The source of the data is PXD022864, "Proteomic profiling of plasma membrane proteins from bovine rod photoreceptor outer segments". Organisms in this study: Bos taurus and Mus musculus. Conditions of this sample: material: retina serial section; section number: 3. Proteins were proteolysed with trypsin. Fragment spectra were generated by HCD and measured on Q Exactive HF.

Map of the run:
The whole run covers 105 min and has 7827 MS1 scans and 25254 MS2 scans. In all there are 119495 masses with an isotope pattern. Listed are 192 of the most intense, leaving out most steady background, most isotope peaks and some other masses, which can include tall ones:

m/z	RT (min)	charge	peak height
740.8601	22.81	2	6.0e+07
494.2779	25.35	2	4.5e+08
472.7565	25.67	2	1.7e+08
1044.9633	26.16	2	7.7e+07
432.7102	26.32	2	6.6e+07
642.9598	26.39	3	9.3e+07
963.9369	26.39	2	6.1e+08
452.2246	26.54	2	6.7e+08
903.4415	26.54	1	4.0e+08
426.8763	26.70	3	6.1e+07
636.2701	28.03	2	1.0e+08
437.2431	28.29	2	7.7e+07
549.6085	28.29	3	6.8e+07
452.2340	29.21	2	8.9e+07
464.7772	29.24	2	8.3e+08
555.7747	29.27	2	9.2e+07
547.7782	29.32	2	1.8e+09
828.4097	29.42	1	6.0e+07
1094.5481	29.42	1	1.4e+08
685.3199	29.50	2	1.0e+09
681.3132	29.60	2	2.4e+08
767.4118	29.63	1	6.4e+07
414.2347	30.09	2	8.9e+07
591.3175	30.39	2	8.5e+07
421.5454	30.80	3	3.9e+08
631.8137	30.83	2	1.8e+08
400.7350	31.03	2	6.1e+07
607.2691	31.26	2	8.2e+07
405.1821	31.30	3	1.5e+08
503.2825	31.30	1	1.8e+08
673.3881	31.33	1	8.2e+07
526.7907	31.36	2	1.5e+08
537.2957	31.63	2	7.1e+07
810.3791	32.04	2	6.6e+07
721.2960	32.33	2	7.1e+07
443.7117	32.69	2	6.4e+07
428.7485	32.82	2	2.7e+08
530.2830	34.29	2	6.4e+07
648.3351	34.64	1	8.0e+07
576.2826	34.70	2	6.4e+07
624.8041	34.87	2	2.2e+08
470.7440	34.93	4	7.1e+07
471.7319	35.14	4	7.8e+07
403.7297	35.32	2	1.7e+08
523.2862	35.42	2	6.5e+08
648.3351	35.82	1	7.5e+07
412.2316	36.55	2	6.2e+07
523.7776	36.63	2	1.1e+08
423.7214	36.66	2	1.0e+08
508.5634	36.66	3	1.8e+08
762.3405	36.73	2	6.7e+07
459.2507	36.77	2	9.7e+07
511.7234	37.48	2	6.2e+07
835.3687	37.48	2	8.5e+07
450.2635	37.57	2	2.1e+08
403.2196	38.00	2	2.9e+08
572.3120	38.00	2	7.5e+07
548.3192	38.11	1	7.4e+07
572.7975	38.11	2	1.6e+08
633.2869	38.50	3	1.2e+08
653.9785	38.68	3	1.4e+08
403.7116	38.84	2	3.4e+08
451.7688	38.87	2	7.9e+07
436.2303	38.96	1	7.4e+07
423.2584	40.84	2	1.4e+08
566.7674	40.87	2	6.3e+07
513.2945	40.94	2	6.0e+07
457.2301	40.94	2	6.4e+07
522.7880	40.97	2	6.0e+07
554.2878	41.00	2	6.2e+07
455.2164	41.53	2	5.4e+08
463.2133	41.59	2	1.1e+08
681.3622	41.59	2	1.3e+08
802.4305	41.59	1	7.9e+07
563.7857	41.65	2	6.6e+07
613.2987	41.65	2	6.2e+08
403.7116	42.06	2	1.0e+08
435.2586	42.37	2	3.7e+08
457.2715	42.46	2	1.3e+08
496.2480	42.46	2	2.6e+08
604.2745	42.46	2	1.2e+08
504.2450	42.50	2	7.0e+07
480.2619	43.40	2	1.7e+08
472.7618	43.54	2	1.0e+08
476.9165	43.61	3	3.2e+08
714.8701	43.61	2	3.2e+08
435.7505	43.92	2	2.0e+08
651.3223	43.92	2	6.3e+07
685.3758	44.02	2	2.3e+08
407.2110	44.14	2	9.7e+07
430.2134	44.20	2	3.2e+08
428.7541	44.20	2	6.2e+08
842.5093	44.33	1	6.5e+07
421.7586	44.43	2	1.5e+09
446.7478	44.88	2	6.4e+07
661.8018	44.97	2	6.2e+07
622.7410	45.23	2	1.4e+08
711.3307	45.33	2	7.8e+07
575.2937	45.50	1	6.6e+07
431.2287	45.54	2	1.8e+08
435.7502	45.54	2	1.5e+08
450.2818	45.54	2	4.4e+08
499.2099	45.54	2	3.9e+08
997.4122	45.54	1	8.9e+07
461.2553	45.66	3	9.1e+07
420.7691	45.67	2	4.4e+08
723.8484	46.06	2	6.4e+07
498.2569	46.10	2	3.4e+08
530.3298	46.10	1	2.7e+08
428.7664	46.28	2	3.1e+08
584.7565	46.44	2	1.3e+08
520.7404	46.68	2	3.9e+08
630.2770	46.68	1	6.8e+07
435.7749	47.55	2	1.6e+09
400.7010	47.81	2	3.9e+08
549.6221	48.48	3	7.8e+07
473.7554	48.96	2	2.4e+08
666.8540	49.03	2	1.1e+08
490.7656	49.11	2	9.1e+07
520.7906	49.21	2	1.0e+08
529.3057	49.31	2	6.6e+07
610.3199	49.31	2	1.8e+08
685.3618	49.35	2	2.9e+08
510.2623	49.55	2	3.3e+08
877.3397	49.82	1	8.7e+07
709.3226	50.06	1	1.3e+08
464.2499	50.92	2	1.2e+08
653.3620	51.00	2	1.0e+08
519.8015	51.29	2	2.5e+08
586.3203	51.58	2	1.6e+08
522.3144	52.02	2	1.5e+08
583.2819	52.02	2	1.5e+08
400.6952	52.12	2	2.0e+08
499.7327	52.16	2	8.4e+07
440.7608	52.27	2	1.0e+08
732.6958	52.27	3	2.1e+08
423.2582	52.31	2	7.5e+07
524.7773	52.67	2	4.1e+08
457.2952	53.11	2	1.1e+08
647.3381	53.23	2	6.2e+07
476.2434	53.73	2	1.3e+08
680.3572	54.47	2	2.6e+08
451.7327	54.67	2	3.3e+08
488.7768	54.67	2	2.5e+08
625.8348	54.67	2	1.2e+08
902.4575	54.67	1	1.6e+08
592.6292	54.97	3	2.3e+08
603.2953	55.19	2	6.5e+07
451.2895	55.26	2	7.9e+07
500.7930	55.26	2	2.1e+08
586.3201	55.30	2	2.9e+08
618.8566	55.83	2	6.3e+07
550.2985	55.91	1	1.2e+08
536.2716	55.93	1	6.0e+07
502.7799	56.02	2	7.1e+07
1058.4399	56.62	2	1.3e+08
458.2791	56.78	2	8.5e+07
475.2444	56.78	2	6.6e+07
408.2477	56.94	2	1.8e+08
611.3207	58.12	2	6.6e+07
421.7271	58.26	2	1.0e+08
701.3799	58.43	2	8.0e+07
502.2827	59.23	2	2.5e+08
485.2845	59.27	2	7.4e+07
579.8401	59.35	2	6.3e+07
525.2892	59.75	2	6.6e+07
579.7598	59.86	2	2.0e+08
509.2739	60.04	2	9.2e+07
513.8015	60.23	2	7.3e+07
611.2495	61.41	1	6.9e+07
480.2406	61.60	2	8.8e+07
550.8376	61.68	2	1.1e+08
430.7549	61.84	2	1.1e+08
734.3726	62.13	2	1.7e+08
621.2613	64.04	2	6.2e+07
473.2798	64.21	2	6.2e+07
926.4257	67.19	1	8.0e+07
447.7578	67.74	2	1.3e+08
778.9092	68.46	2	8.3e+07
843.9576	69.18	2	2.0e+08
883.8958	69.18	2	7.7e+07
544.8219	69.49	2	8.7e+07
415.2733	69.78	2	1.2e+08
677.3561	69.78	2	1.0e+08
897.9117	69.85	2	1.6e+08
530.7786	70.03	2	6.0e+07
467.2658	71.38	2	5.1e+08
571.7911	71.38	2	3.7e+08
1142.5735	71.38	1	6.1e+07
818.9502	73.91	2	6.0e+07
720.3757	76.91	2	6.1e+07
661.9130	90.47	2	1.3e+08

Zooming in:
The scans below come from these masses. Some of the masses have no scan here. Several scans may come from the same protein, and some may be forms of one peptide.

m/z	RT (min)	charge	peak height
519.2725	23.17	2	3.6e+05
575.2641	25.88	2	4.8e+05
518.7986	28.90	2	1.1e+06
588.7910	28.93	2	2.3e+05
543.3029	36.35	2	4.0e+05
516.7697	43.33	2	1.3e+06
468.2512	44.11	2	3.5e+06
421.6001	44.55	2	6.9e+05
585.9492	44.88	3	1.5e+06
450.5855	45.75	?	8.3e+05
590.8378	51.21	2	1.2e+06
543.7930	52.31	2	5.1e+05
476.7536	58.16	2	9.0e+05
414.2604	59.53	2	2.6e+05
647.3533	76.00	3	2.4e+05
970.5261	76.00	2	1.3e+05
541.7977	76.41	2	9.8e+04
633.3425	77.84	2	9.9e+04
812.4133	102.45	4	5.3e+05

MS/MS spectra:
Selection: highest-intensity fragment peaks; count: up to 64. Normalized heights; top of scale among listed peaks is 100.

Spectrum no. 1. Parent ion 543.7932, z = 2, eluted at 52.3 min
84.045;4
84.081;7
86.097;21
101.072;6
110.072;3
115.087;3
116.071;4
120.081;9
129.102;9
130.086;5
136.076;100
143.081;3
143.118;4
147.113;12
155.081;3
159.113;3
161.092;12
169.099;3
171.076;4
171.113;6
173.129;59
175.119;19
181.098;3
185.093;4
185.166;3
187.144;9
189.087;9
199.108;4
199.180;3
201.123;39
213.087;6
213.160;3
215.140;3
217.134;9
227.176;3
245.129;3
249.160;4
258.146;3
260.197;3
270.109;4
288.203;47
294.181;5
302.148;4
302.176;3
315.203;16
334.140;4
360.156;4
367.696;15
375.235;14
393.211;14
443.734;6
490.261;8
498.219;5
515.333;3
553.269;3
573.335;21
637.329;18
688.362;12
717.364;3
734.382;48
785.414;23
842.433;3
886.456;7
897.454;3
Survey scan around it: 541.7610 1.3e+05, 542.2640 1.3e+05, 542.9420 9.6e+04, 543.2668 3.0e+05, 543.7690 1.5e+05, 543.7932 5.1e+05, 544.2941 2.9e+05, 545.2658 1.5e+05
Interpretation: TVTPDGIDLR
Certainty: firm, 99%
Fragment annotation: Imm-L/I = 86.097; a(2) = 173.129; y(1) = 175.119; b(2) = 201.123; internal PDG = 270.109; y(2) = 288.203; y(7)²⁺ = 393.211; y(8)²⁺ = 443.734; internal PDGID = 498.219; y(5) = 573.335; y(6) = 688.362; y(7) = 785.414; y(8) = 886.456

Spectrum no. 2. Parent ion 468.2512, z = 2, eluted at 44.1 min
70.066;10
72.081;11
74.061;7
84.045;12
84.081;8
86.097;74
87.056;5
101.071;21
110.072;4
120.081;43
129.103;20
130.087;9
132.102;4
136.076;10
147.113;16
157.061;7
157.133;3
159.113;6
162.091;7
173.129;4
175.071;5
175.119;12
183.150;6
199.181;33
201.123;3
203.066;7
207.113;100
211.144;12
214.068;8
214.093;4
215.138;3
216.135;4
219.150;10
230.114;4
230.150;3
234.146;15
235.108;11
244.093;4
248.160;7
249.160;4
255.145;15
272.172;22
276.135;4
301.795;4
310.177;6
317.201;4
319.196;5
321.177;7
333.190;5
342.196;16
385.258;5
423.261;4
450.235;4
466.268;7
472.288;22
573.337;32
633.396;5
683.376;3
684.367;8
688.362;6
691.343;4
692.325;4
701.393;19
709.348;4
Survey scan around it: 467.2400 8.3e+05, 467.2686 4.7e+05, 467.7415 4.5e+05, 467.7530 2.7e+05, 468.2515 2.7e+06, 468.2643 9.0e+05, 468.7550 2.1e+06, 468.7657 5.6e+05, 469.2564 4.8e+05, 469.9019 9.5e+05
Interpretation: SFQTSLPR
Certainty: firm, 99%
Fragment annotation: Imm-P = 70.066; Imm-T = 74.061; Imm-Q-NH3 = 84.045; Imm-L/I = 86.097; Imm-Q = 101.071; Imm-F = 120.081; internal SL-CO = 173.129; y(1) = 175.119; internal LP-CO = 183.150; internal SL = 201.123; a(2) = 207.113; internal LP = 211.144; internal QT = 230.114; b(2) = 235.108; y(2)-NH3 = 255.145; y(2) = 272.172; internal FQ = 276.135; y(6)-H2O²⁺ = 342.196; y(3) = 385.258; y(4) = 472.288; y(5) = 573.337; y(6)-NH3 = 684.367; y(6) = 701.393

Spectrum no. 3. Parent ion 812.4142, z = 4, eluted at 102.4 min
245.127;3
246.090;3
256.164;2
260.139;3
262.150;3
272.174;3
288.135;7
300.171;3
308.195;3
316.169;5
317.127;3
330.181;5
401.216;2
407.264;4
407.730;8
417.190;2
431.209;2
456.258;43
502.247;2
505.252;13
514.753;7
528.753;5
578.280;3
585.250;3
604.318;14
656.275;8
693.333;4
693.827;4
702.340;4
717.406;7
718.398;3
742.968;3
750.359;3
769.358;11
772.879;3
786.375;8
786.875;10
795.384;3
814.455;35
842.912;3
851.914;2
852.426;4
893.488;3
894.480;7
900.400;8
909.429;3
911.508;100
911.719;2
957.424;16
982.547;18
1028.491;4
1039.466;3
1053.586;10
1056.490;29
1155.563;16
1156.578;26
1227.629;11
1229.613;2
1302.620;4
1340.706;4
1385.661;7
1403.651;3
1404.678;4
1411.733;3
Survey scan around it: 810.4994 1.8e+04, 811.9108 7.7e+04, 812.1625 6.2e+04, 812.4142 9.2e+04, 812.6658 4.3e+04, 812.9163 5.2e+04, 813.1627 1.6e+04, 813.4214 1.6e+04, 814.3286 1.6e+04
Interpretation: SM(+15.99)IHSHPHLVAEAFRALASAQC(+57.02)PQFGIPR at M+2
Certainty: tentative, 40%
Other contenders: SMIH(+15.99)SHPHLVAEAFRALASAQC(+57.02)PQFGIPR at M+2 - speculative, 5%; SMIHSH(+15.99)PHLVAEAFRALASAQC(+57.02)PQFGIPR at M+2 - speculative, 5%; SMIHSHPH(+15.99)LVAEAFRALASAQC(+57.02)PQFGIPR at M+2 - speculative, 5%
Same sequence; the site is what is uncertain.
Fragment annotation, taking the likeliest candidate: internal ALA = 256.164; y(2) = 272.174; y(7)²⁺ = 407.730; b(9)²⁺ = 528.753; b(10)²⁺ = 578.280; y(6) = 717.406; y(7) = 814.455; b(9) = 1056.490; b(10) = 1155.563; y(10)-NH3 = 1156.578

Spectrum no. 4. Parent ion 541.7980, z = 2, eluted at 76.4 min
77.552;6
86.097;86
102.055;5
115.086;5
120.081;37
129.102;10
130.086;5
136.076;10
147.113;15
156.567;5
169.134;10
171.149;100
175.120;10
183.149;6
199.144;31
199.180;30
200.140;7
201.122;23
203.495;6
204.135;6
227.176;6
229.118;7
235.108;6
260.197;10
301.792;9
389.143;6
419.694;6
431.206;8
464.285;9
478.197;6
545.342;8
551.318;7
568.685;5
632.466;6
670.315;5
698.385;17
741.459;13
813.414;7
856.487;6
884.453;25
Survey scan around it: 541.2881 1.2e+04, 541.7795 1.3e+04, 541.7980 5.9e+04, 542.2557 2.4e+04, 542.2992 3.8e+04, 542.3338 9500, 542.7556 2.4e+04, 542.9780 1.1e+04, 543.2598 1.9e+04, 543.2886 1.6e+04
Interpretation: VVADFSGFLK
Certainty: firm, 99%
Fragment annotation: Imm-L/I = 86.097; Imm-F = 120.081; y(1)-H2O = 129.102; y(1)-NH3 = 130.086; y(1) = 147.113; a(2) = 171.149; b(2) = 199.144; internal FS = 235.108; y(2) = 260.197; y(4) = 464.285; y(5) = 551.318; y(6) = 698.385; y(7) = 813.414; y(8) = 884.453

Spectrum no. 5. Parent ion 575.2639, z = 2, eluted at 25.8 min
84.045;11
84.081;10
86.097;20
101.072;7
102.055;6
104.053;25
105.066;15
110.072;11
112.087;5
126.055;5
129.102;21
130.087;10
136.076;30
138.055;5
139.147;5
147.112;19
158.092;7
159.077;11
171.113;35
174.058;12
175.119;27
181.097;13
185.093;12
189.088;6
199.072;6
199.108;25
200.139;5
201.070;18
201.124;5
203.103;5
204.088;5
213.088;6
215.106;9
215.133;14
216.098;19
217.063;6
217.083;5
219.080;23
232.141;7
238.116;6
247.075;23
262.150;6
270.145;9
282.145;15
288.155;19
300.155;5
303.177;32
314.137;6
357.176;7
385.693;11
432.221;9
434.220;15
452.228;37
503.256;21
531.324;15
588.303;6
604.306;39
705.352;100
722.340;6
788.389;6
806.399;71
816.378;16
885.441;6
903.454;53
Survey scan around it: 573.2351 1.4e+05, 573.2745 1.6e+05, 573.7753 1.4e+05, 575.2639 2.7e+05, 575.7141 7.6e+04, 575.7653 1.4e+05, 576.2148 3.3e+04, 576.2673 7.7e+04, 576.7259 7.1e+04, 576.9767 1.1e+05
Interpretation: MDPTTTAEQR
Certainty: firm, 99%
Fragment annotation: Imm-E-H2O = 84.045; Imm-Q = 101.072; Imm-E = 102.055; Imm-M = 104.053; Imm-R-NH3 = 112.087; y(1)-NH3 = 158.092; internal PT-CO = 171.113; y(1) = 175.119; internal PT-H2O = 181.097; internal DP-CO = 185.093; internal PT = 199.108; internal TT = 203.103; internal DP = 213.088; a(2) = 219.080; b(2) = 247.075; internal PTT-H2O = 282.145; internal PTT = 300.155; y(2) = 303.177; internal DPT = 314.137; y(3) = 432.221; y(8)²⁺ = 452.228; y(4) = 503.256; y(5) = 604.306; y(6) = 705.352; y(7)-H2O = 788.389; y(7) = 806.399; y(8)-H2O = 885.441; y(8) = 903.454

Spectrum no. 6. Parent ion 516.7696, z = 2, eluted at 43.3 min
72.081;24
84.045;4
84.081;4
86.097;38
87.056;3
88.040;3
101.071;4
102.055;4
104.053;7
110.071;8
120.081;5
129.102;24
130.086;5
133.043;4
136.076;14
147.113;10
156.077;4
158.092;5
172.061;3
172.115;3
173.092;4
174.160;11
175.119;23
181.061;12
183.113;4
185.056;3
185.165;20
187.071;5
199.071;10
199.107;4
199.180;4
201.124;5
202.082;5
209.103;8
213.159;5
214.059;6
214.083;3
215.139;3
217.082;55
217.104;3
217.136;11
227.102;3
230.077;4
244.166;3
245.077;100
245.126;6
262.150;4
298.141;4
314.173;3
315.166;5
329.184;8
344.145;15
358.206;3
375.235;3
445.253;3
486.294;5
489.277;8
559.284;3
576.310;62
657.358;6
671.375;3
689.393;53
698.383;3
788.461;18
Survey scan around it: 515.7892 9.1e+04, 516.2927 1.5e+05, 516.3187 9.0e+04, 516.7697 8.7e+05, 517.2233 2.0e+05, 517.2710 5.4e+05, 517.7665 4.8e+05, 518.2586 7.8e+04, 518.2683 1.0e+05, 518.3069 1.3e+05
Interpretation: DEVISNLSR
Certainty: firm, 99%
Fragment annotation: Imm-V = 72.081; Imm-E-H2O = 84.045; Imm-L/I = 86.097; Imm-N = 87.056; a(1) = 88.040; Imm-E = 102.055; y(1)-NH3 = 158.092; y(1) = 175.119; internal IS-H2O = 183.113; internal VI-CO = 185.165; internal IS = 201.124; internal SN = 202.082; internal VI = 213.159; a(2) = 217.082; b(2) = 245.077; y(2)-NH3 = 245.126; y(2) = 262.150; internal ISN = 315.166; b(3) = 344.145; y(3)-NH3 = 358.206; y(3) = 375.235; y(4) = 489.277; y(5)-NH3 = 559.284; y(5) = 576.310; y(6) = 689.393; y(7) = 788.461

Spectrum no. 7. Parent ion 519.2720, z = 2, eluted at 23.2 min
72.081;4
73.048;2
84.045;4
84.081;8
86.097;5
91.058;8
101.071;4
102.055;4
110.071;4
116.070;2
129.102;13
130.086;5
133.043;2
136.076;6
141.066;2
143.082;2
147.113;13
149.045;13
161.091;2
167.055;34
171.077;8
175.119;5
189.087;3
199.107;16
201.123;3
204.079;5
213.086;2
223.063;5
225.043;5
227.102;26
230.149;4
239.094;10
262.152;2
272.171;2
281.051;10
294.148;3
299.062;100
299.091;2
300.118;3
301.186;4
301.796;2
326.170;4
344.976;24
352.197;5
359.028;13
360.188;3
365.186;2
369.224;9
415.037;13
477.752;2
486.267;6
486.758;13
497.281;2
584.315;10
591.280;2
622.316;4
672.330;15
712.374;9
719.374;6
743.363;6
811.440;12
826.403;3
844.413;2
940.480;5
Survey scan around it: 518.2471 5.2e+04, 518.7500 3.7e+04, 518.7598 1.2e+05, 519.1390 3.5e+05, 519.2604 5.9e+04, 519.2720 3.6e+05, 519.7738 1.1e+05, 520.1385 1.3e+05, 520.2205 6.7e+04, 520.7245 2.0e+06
Interpretation: PEVQSQPPR
Certainty: firm, 99%
Fragment annotation: Imm-V = 72.081; Imm-E-H2O = 84.045; Imm-Q = 101.071; Imm-E = 102.055; y(1) = 175.119; a(2) = 199.107; b(2) = 227.102; y(2) = 272.171; b(3) = 326.170; y(3)-NH3 = 352.197; y(3) = 369.224; y(4) = 497.281; y(5) = 584.315; y(6) = 712.374; y(7) = 811.440; y(8) = 940.480

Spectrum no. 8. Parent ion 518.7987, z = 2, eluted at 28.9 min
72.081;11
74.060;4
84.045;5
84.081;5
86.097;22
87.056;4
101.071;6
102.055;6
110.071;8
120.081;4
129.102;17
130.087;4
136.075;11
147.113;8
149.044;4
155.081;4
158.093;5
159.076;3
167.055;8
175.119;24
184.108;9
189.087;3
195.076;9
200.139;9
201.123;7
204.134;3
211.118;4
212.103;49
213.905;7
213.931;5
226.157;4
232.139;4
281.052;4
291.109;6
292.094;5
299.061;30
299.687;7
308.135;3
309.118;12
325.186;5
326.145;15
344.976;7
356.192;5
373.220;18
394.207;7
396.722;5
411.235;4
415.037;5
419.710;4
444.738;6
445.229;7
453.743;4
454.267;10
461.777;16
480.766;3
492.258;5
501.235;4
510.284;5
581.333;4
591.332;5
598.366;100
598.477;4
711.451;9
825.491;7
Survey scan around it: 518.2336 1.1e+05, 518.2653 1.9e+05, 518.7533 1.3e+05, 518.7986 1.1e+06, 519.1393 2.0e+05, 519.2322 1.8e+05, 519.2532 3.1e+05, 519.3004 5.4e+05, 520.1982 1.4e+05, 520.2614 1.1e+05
Interpretation: NPNIPKPTR
Certainty: firm, 99%
Fragment annotation: Imm-T = 74.060; Imm-K-NH3 = 84.081; Imm-L/I = 86.097; a(1) = 87.056; y(1)-NH3 = 158.093; y(1) = 175.119; a(2) = 184.108; b(2)-NH3 = 195.076; b(2) = 212.103; internal PK = 226.157; y(5)²⁺ = 299.687; b(3)-H2O = 308.135; b(3)-NH3 = 309.118; internal PNI = 325.186; b(3) = 326.145; y(3)-NH3 = 356.192; y(3) = 373.220; y(8)²⁺ = 461.777; parent-NH3²⁺ = 510.284; y(5) = 598.366; y(6) = 711.451; y(7) = 825.491

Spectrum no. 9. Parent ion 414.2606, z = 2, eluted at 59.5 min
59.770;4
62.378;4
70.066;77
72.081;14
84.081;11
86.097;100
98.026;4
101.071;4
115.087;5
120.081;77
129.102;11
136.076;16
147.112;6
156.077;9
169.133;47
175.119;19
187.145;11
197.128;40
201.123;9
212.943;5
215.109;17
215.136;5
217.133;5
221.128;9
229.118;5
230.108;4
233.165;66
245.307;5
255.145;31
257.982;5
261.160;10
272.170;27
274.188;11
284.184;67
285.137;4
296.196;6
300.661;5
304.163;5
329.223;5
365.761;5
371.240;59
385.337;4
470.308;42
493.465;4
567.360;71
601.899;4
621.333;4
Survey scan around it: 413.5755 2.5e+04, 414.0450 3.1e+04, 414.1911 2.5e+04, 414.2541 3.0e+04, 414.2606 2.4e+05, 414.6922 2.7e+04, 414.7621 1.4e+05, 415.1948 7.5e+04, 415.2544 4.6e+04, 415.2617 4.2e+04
Interpretation: IFPVVPR
Certainty: firm, 98%
Fragment annotation: Imm-P = 70.066; Imm-V = 72.081; Imm-L/I = 86.097; Imm-F = 120.081; internal PV-CO = 169.133; y(1) = 175.119; internal PV = 197.128; a(2) = 233.165; y(2)-NH3 = 255.145; b(2) = 261.160; y(2) = 272.170; y(5)²⁺ = 284.184; internal PVV = 296.196; y(3) = 371.240; y(4) = 470.308; y(5) = 567.360

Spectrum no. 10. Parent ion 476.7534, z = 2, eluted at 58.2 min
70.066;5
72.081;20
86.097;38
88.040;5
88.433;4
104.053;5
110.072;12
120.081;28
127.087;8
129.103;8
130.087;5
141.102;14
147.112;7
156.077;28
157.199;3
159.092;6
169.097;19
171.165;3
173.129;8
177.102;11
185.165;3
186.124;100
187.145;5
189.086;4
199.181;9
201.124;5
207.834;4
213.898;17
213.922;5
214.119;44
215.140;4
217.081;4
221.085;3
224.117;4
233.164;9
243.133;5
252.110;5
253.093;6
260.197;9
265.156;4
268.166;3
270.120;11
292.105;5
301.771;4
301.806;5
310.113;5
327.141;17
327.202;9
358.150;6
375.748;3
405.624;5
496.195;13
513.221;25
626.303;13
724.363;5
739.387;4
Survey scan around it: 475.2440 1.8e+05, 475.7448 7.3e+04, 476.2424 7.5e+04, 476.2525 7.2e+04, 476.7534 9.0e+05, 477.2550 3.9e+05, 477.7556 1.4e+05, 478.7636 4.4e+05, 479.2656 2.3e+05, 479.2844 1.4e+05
Interpretation: NVIIWGNH
Certainty: firm, 99%
Fragment annotation: Imm-V = 72.081; Imm-L/I = 86.097; Imm-H = 110.072; y(1) = 156.077; Imm-W = 159.092; a(2) = 186.124; b(2) = 214.119; y(2)-H2O = 252.110; y(2)-NH3 = 253.093; y(2) = 270.120; y(3)-NH3 = 310.113; y(3) = 327.141; b(3) = 327.202; internal WGN = 358.150; y(4)-NH3 = 496.195; y(4) = 513.221; y(5) = 626.303; y(6) = 739.387

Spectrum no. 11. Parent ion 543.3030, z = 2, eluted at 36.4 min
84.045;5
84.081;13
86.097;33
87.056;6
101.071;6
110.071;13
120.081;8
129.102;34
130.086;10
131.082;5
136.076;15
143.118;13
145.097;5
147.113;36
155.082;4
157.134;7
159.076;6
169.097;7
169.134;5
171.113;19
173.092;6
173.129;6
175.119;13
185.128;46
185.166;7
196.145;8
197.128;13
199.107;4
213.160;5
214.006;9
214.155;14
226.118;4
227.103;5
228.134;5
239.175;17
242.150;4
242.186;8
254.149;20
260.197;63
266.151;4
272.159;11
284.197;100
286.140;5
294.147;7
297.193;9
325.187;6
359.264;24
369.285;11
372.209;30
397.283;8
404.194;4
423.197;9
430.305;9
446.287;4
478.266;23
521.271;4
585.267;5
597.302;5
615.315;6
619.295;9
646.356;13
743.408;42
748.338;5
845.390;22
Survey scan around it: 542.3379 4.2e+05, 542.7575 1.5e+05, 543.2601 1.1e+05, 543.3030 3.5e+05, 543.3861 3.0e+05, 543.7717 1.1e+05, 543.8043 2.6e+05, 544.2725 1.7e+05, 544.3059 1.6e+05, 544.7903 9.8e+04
Interpretation: VATAPPAPAYK
Certainty: firm, 99%
Fragment annotation: Imm-K-NH3 = 84.081; y(1)-H2O = 129.102; y(1)-NH3 = 130.086; Imm-Y = 136.076; a(2) = 143.118; y(1) = 147.113; b(2) = 171.113; b(3)-H2O = 254.149; internal APP = 266.151; b(3) = 272.159; b(4)-H2O = 325.187; y(7)²⁺ = 372.209; y(4) = 478.266; internal PPAPAY = 597.302; y(6) = 646.356; y(7) = 743.408

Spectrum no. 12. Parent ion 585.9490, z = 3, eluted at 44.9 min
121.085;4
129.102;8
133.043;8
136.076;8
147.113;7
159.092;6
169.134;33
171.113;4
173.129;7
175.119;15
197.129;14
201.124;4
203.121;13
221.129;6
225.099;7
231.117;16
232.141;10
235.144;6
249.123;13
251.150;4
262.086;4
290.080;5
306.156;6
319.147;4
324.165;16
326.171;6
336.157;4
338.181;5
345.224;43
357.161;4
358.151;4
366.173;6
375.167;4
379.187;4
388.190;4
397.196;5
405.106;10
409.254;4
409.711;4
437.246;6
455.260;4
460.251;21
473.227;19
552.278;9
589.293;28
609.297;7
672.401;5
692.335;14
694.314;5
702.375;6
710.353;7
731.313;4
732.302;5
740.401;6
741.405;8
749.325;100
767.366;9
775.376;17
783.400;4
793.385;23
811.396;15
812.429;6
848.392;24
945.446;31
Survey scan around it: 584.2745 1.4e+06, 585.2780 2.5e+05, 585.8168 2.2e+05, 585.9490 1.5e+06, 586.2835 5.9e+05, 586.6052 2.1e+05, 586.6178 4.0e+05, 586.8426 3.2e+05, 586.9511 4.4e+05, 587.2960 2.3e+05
Interpretation: VSHLDGTTPVC(+57.02)EDIGR
Certainty: firm, 99%
Fragment annotation: Imm-C(cam) = 133.043; internal PV-CO = 169.134; internal IG = 171.113; y(1) = 175.119; internal PV = 197.129; internal SH = 225.099; y(2) = 232.141; internal HL = 251.150; internal C(+57.02)E-CO = 262.086; internal C(+57.02)E = 290.080; b(3)-H2O = 306.156; b(3) = 324.165; internal SHL = 338.181; y(3) = 345.224; internal PVC(+57.02) = 357.161; y(6)²⁺ = 375.167; b(8)-H2O²⁺ = 397.196; internal C(+57.02)ED = 405.106; a(4) = 409.254; b(4) = 437.246; y(4) = 460.251; y(8)²⁺ = 473.227; b(5) = 552.278; y(5) = 589.293; b(6) = 609.297; b(7)-H2O = 692.335; b(7) = 710.353; y(6)-H2O = 731.313; y(6)-NH3 = 732.302; y(6) = 749.325; a(8) = 783.400; b(8)-H2O = 793.385; b(8) = 811.396; y(7) = 848.392; y(8) = 945.446

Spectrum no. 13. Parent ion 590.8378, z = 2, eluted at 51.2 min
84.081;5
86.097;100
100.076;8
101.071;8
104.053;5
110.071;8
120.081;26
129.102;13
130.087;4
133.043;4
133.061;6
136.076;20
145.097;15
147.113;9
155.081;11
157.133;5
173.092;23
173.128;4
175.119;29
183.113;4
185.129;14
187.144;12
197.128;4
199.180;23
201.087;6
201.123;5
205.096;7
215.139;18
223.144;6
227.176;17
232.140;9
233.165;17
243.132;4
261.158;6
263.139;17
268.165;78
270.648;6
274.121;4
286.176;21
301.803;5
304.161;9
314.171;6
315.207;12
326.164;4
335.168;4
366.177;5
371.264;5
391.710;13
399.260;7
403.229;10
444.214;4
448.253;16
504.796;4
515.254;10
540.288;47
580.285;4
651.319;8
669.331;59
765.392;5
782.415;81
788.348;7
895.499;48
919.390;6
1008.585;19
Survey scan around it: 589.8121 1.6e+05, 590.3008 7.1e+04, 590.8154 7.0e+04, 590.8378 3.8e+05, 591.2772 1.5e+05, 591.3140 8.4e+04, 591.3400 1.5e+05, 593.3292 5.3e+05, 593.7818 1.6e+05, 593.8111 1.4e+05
Interpretation: ATLLLEHVER
Certainty: firm, 99%
Fragment annotation: Imm-L/I = 86.097; Imm-H = 110.071; a(2) = 145.097; b(2)-H2O = 155.081; b(2) = 173.092; y(1) = 175.119; internal TL-CO = 187.144; internal TL-H2O = 197.128; internal LL-CO = 199.180; internal TL = 215.139; internal LL = 227.176; internal LE = 243.132; b(3)-H2O = 268.165; b(3) = 286.176; y(2) = 304.161; y(5)-H2O²⁺ = 326.164; y(5)²⁺ = 335.168; internal EHV = 366.177; a(4) = 371.264; y(6)²⁺ = 391.710; b(4) = 399.260; y(3) = 403.229; y(7)²⁺ = 448.253; y(8)²⁺ = 504.796; y(4) = 540.288; y(5)-H2O = 651.319; y(5) = 669.331; y(6)-NH3 = 765.392; y(6) = 782.415; y(7) = 895.499; y(8) = 1008.585

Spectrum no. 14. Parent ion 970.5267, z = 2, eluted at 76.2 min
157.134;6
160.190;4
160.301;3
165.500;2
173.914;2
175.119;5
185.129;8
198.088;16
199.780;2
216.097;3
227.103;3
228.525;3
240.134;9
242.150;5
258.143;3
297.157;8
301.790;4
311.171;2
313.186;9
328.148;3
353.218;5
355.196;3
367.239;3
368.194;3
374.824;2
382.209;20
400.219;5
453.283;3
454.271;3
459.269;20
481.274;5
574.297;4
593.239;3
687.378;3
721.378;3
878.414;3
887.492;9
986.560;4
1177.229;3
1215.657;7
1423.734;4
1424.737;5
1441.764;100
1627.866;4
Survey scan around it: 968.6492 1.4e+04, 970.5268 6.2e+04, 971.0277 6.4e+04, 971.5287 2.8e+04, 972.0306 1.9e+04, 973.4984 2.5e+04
Interpretation: ALQSVPETQVSILDNGLR
Certainty: firm, 99%
Fragment annotation: a(2) = 157.134; y(1) = 175.119; b(2) = 185.129; internal QS-H2O = 198.088; internal QS = 216.097; internal PE = 227.103; internal LQ = 242.150; b(3) = 313.186; internal PET = 328.148; b(4)-H2O = 382.209; b(4) = 400.219; y(4) = 459.269; b(5)-H2O = 481.274; y(5) = 574.297; y(6) = 687.378; y(8) = 887.492; y(9) = 986.560; y(13)-NH3 = 1424.737; y(13) = 1441.764; y(15) = 1627.866

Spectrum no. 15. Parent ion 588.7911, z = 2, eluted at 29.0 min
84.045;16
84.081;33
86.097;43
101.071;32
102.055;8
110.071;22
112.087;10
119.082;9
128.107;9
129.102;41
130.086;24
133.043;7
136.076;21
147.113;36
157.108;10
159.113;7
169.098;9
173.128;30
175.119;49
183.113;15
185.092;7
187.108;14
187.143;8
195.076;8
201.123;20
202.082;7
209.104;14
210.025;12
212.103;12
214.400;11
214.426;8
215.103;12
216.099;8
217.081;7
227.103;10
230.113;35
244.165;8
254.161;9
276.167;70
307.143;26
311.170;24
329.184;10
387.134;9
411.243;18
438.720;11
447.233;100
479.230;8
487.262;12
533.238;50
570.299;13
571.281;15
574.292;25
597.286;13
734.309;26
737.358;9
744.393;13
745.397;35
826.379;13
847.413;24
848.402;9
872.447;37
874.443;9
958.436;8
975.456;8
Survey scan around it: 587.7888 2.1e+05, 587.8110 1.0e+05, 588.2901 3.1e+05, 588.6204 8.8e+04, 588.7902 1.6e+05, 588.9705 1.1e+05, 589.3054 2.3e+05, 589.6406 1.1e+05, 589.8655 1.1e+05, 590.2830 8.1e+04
Interpretation: VTQLSNPEC(+57.02)K at M+1
Certainty: firm, 99%
Fragment annotation: Imm-E-H2O = 84.045; Imm-K-NH3 = 84.081; Imm-L/I = 86.097; Imm-Q = 101.071; Imm-E = 102.055; y(1)-H2O = 129.102; y(1)-NH3 = 130.086; Imm-C(cam) = 133.043; y(1) = 147.113; a(2) = 173.128; b(2)-H2O = 183.113; b(2) = 201.123; y(2) = 307.143; b(3)-H2O = 311.170; b(3) = 329.184; internal PEC(+57.02) = 387.134; y(8)-H2O²⁺ = 479.230; y(4) = 533.238; y(6) = 734.309; y(8)-NH3 = 958.436; y(8) = 975.456

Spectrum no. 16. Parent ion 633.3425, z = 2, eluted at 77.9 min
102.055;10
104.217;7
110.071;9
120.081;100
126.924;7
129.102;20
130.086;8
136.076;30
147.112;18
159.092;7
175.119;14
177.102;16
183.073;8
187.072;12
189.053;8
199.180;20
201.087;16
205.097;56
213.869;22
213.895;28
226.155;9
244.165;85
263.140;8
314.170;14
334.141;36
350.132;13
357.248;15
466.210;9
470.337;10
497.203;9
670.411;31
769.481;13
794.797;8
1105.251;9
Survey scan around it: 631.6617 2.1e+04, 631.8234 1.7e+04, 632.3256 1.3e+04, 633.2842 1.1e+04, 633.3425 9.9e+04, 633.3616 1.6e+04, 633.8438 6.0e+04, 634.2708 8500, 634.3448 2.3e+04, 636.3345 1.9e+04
Interpretation: FGEYVAEILPK
Certainty: firm, 99%
Fragment annotation: Imm-E = 102.055; Imm-F = 120.081; y(1)-H2O = 129.102; y(1)-NH3 = 130.086; Imm-Y = 136.076; y(1) = 147.112; a(2) = 177.102; internal GE = 187.072; internal AE = 201.087; b(2) = 205.097; y(2)-H2O = 226.155; y(2) = 244.165; internal YV = 263.140; internal AEI = 314.170; b(3) = 334.141; internal GEY = 350.132; y(3) = 357.248; y(4) = 470.337; b(4) = 497.203; y(6) = 670.411; y(7) = 769.481

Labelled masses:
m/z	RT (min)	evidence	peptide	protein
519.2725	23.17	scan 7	PEVQSQPPR	G3bp2
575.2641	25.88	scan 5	MDPTTTAEQR	Cpt1a
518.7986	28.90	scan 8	NPNIPKPTR	Cpt1a
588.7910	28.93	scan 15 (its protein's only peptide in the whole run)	VTQLSNPEC(+57.02)K at M+1	Cep350 (rests on one peptide)
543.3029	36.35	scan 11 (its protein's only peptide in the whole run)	VATAPPAPAYK	Cep350 (rests on one peptide)
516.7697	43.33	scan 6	DEVISNLSR	Poc5
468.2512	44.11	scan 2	SFQTSLPR	Cpt1a
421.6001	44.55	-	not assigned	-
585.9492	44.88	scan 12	VSHLDGTTPVC(+57.02)EDIGR	Uqcrc1
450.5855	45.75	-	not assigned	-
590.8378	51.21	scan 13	ATLLLEHVER	Acsl6
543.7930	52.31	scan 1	TVTPDGIDLR	Cpt1a
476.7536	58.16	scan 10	NVIIWGNH	Mdh1
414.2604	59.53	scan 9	IFPVVPR	Acsl6 (or a close relative)
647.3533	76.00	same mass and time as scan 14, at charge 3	ALQSVPETQVSILDNGLR	Uqcrc1
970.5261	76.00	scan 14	ALQSVPETQVSILDNGLR	Uqcrc1
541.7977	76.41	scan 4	VVADFSGFLK	Acsl6
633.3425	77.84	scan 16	FGEYVAEILPK	Ndufs3
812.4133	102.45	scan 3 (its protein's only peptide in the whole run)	SM(+15.99)IHSHPHLVAEAFRALASAQC(+57.02)PQFGIPR at M+2 (only a guess)	SPOPL, if the peptide is right (rests on one peptide)

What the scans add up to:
- Scans 1, 2, 5 and 8: 4 peptides of Carnitine O-palmitoyltransferase 1, liver isoform (Cpt1a, P97742). These scans cover residues 13-22, 166-173, 509-517 and 620-629 of its 773 residues.
- Scans 4, 9 and 13: 3 peptides of Long-chain-fatty-acid--CoA ligase 6 (Acsl6, Q91WC3). These scans cover residues 206-215, 293-302 and 362-368 of its 697 residues. 1 of the peptides could also come from a close relative.
- Scans 11 and 15: 2 peptides of Centrosome-associated protein 350 (Cep350, E9Q309). These scans cover residues 324-334 and 400-409 of its 3095 residues.
- Scans 12 and 14: 2 peptides of Cytochrome b-c1 complex subunit 1, mitochondrial (Uqcrc1, Q9CZ13). These scans cover residues 41-58 and 400-415 of its 480 residues.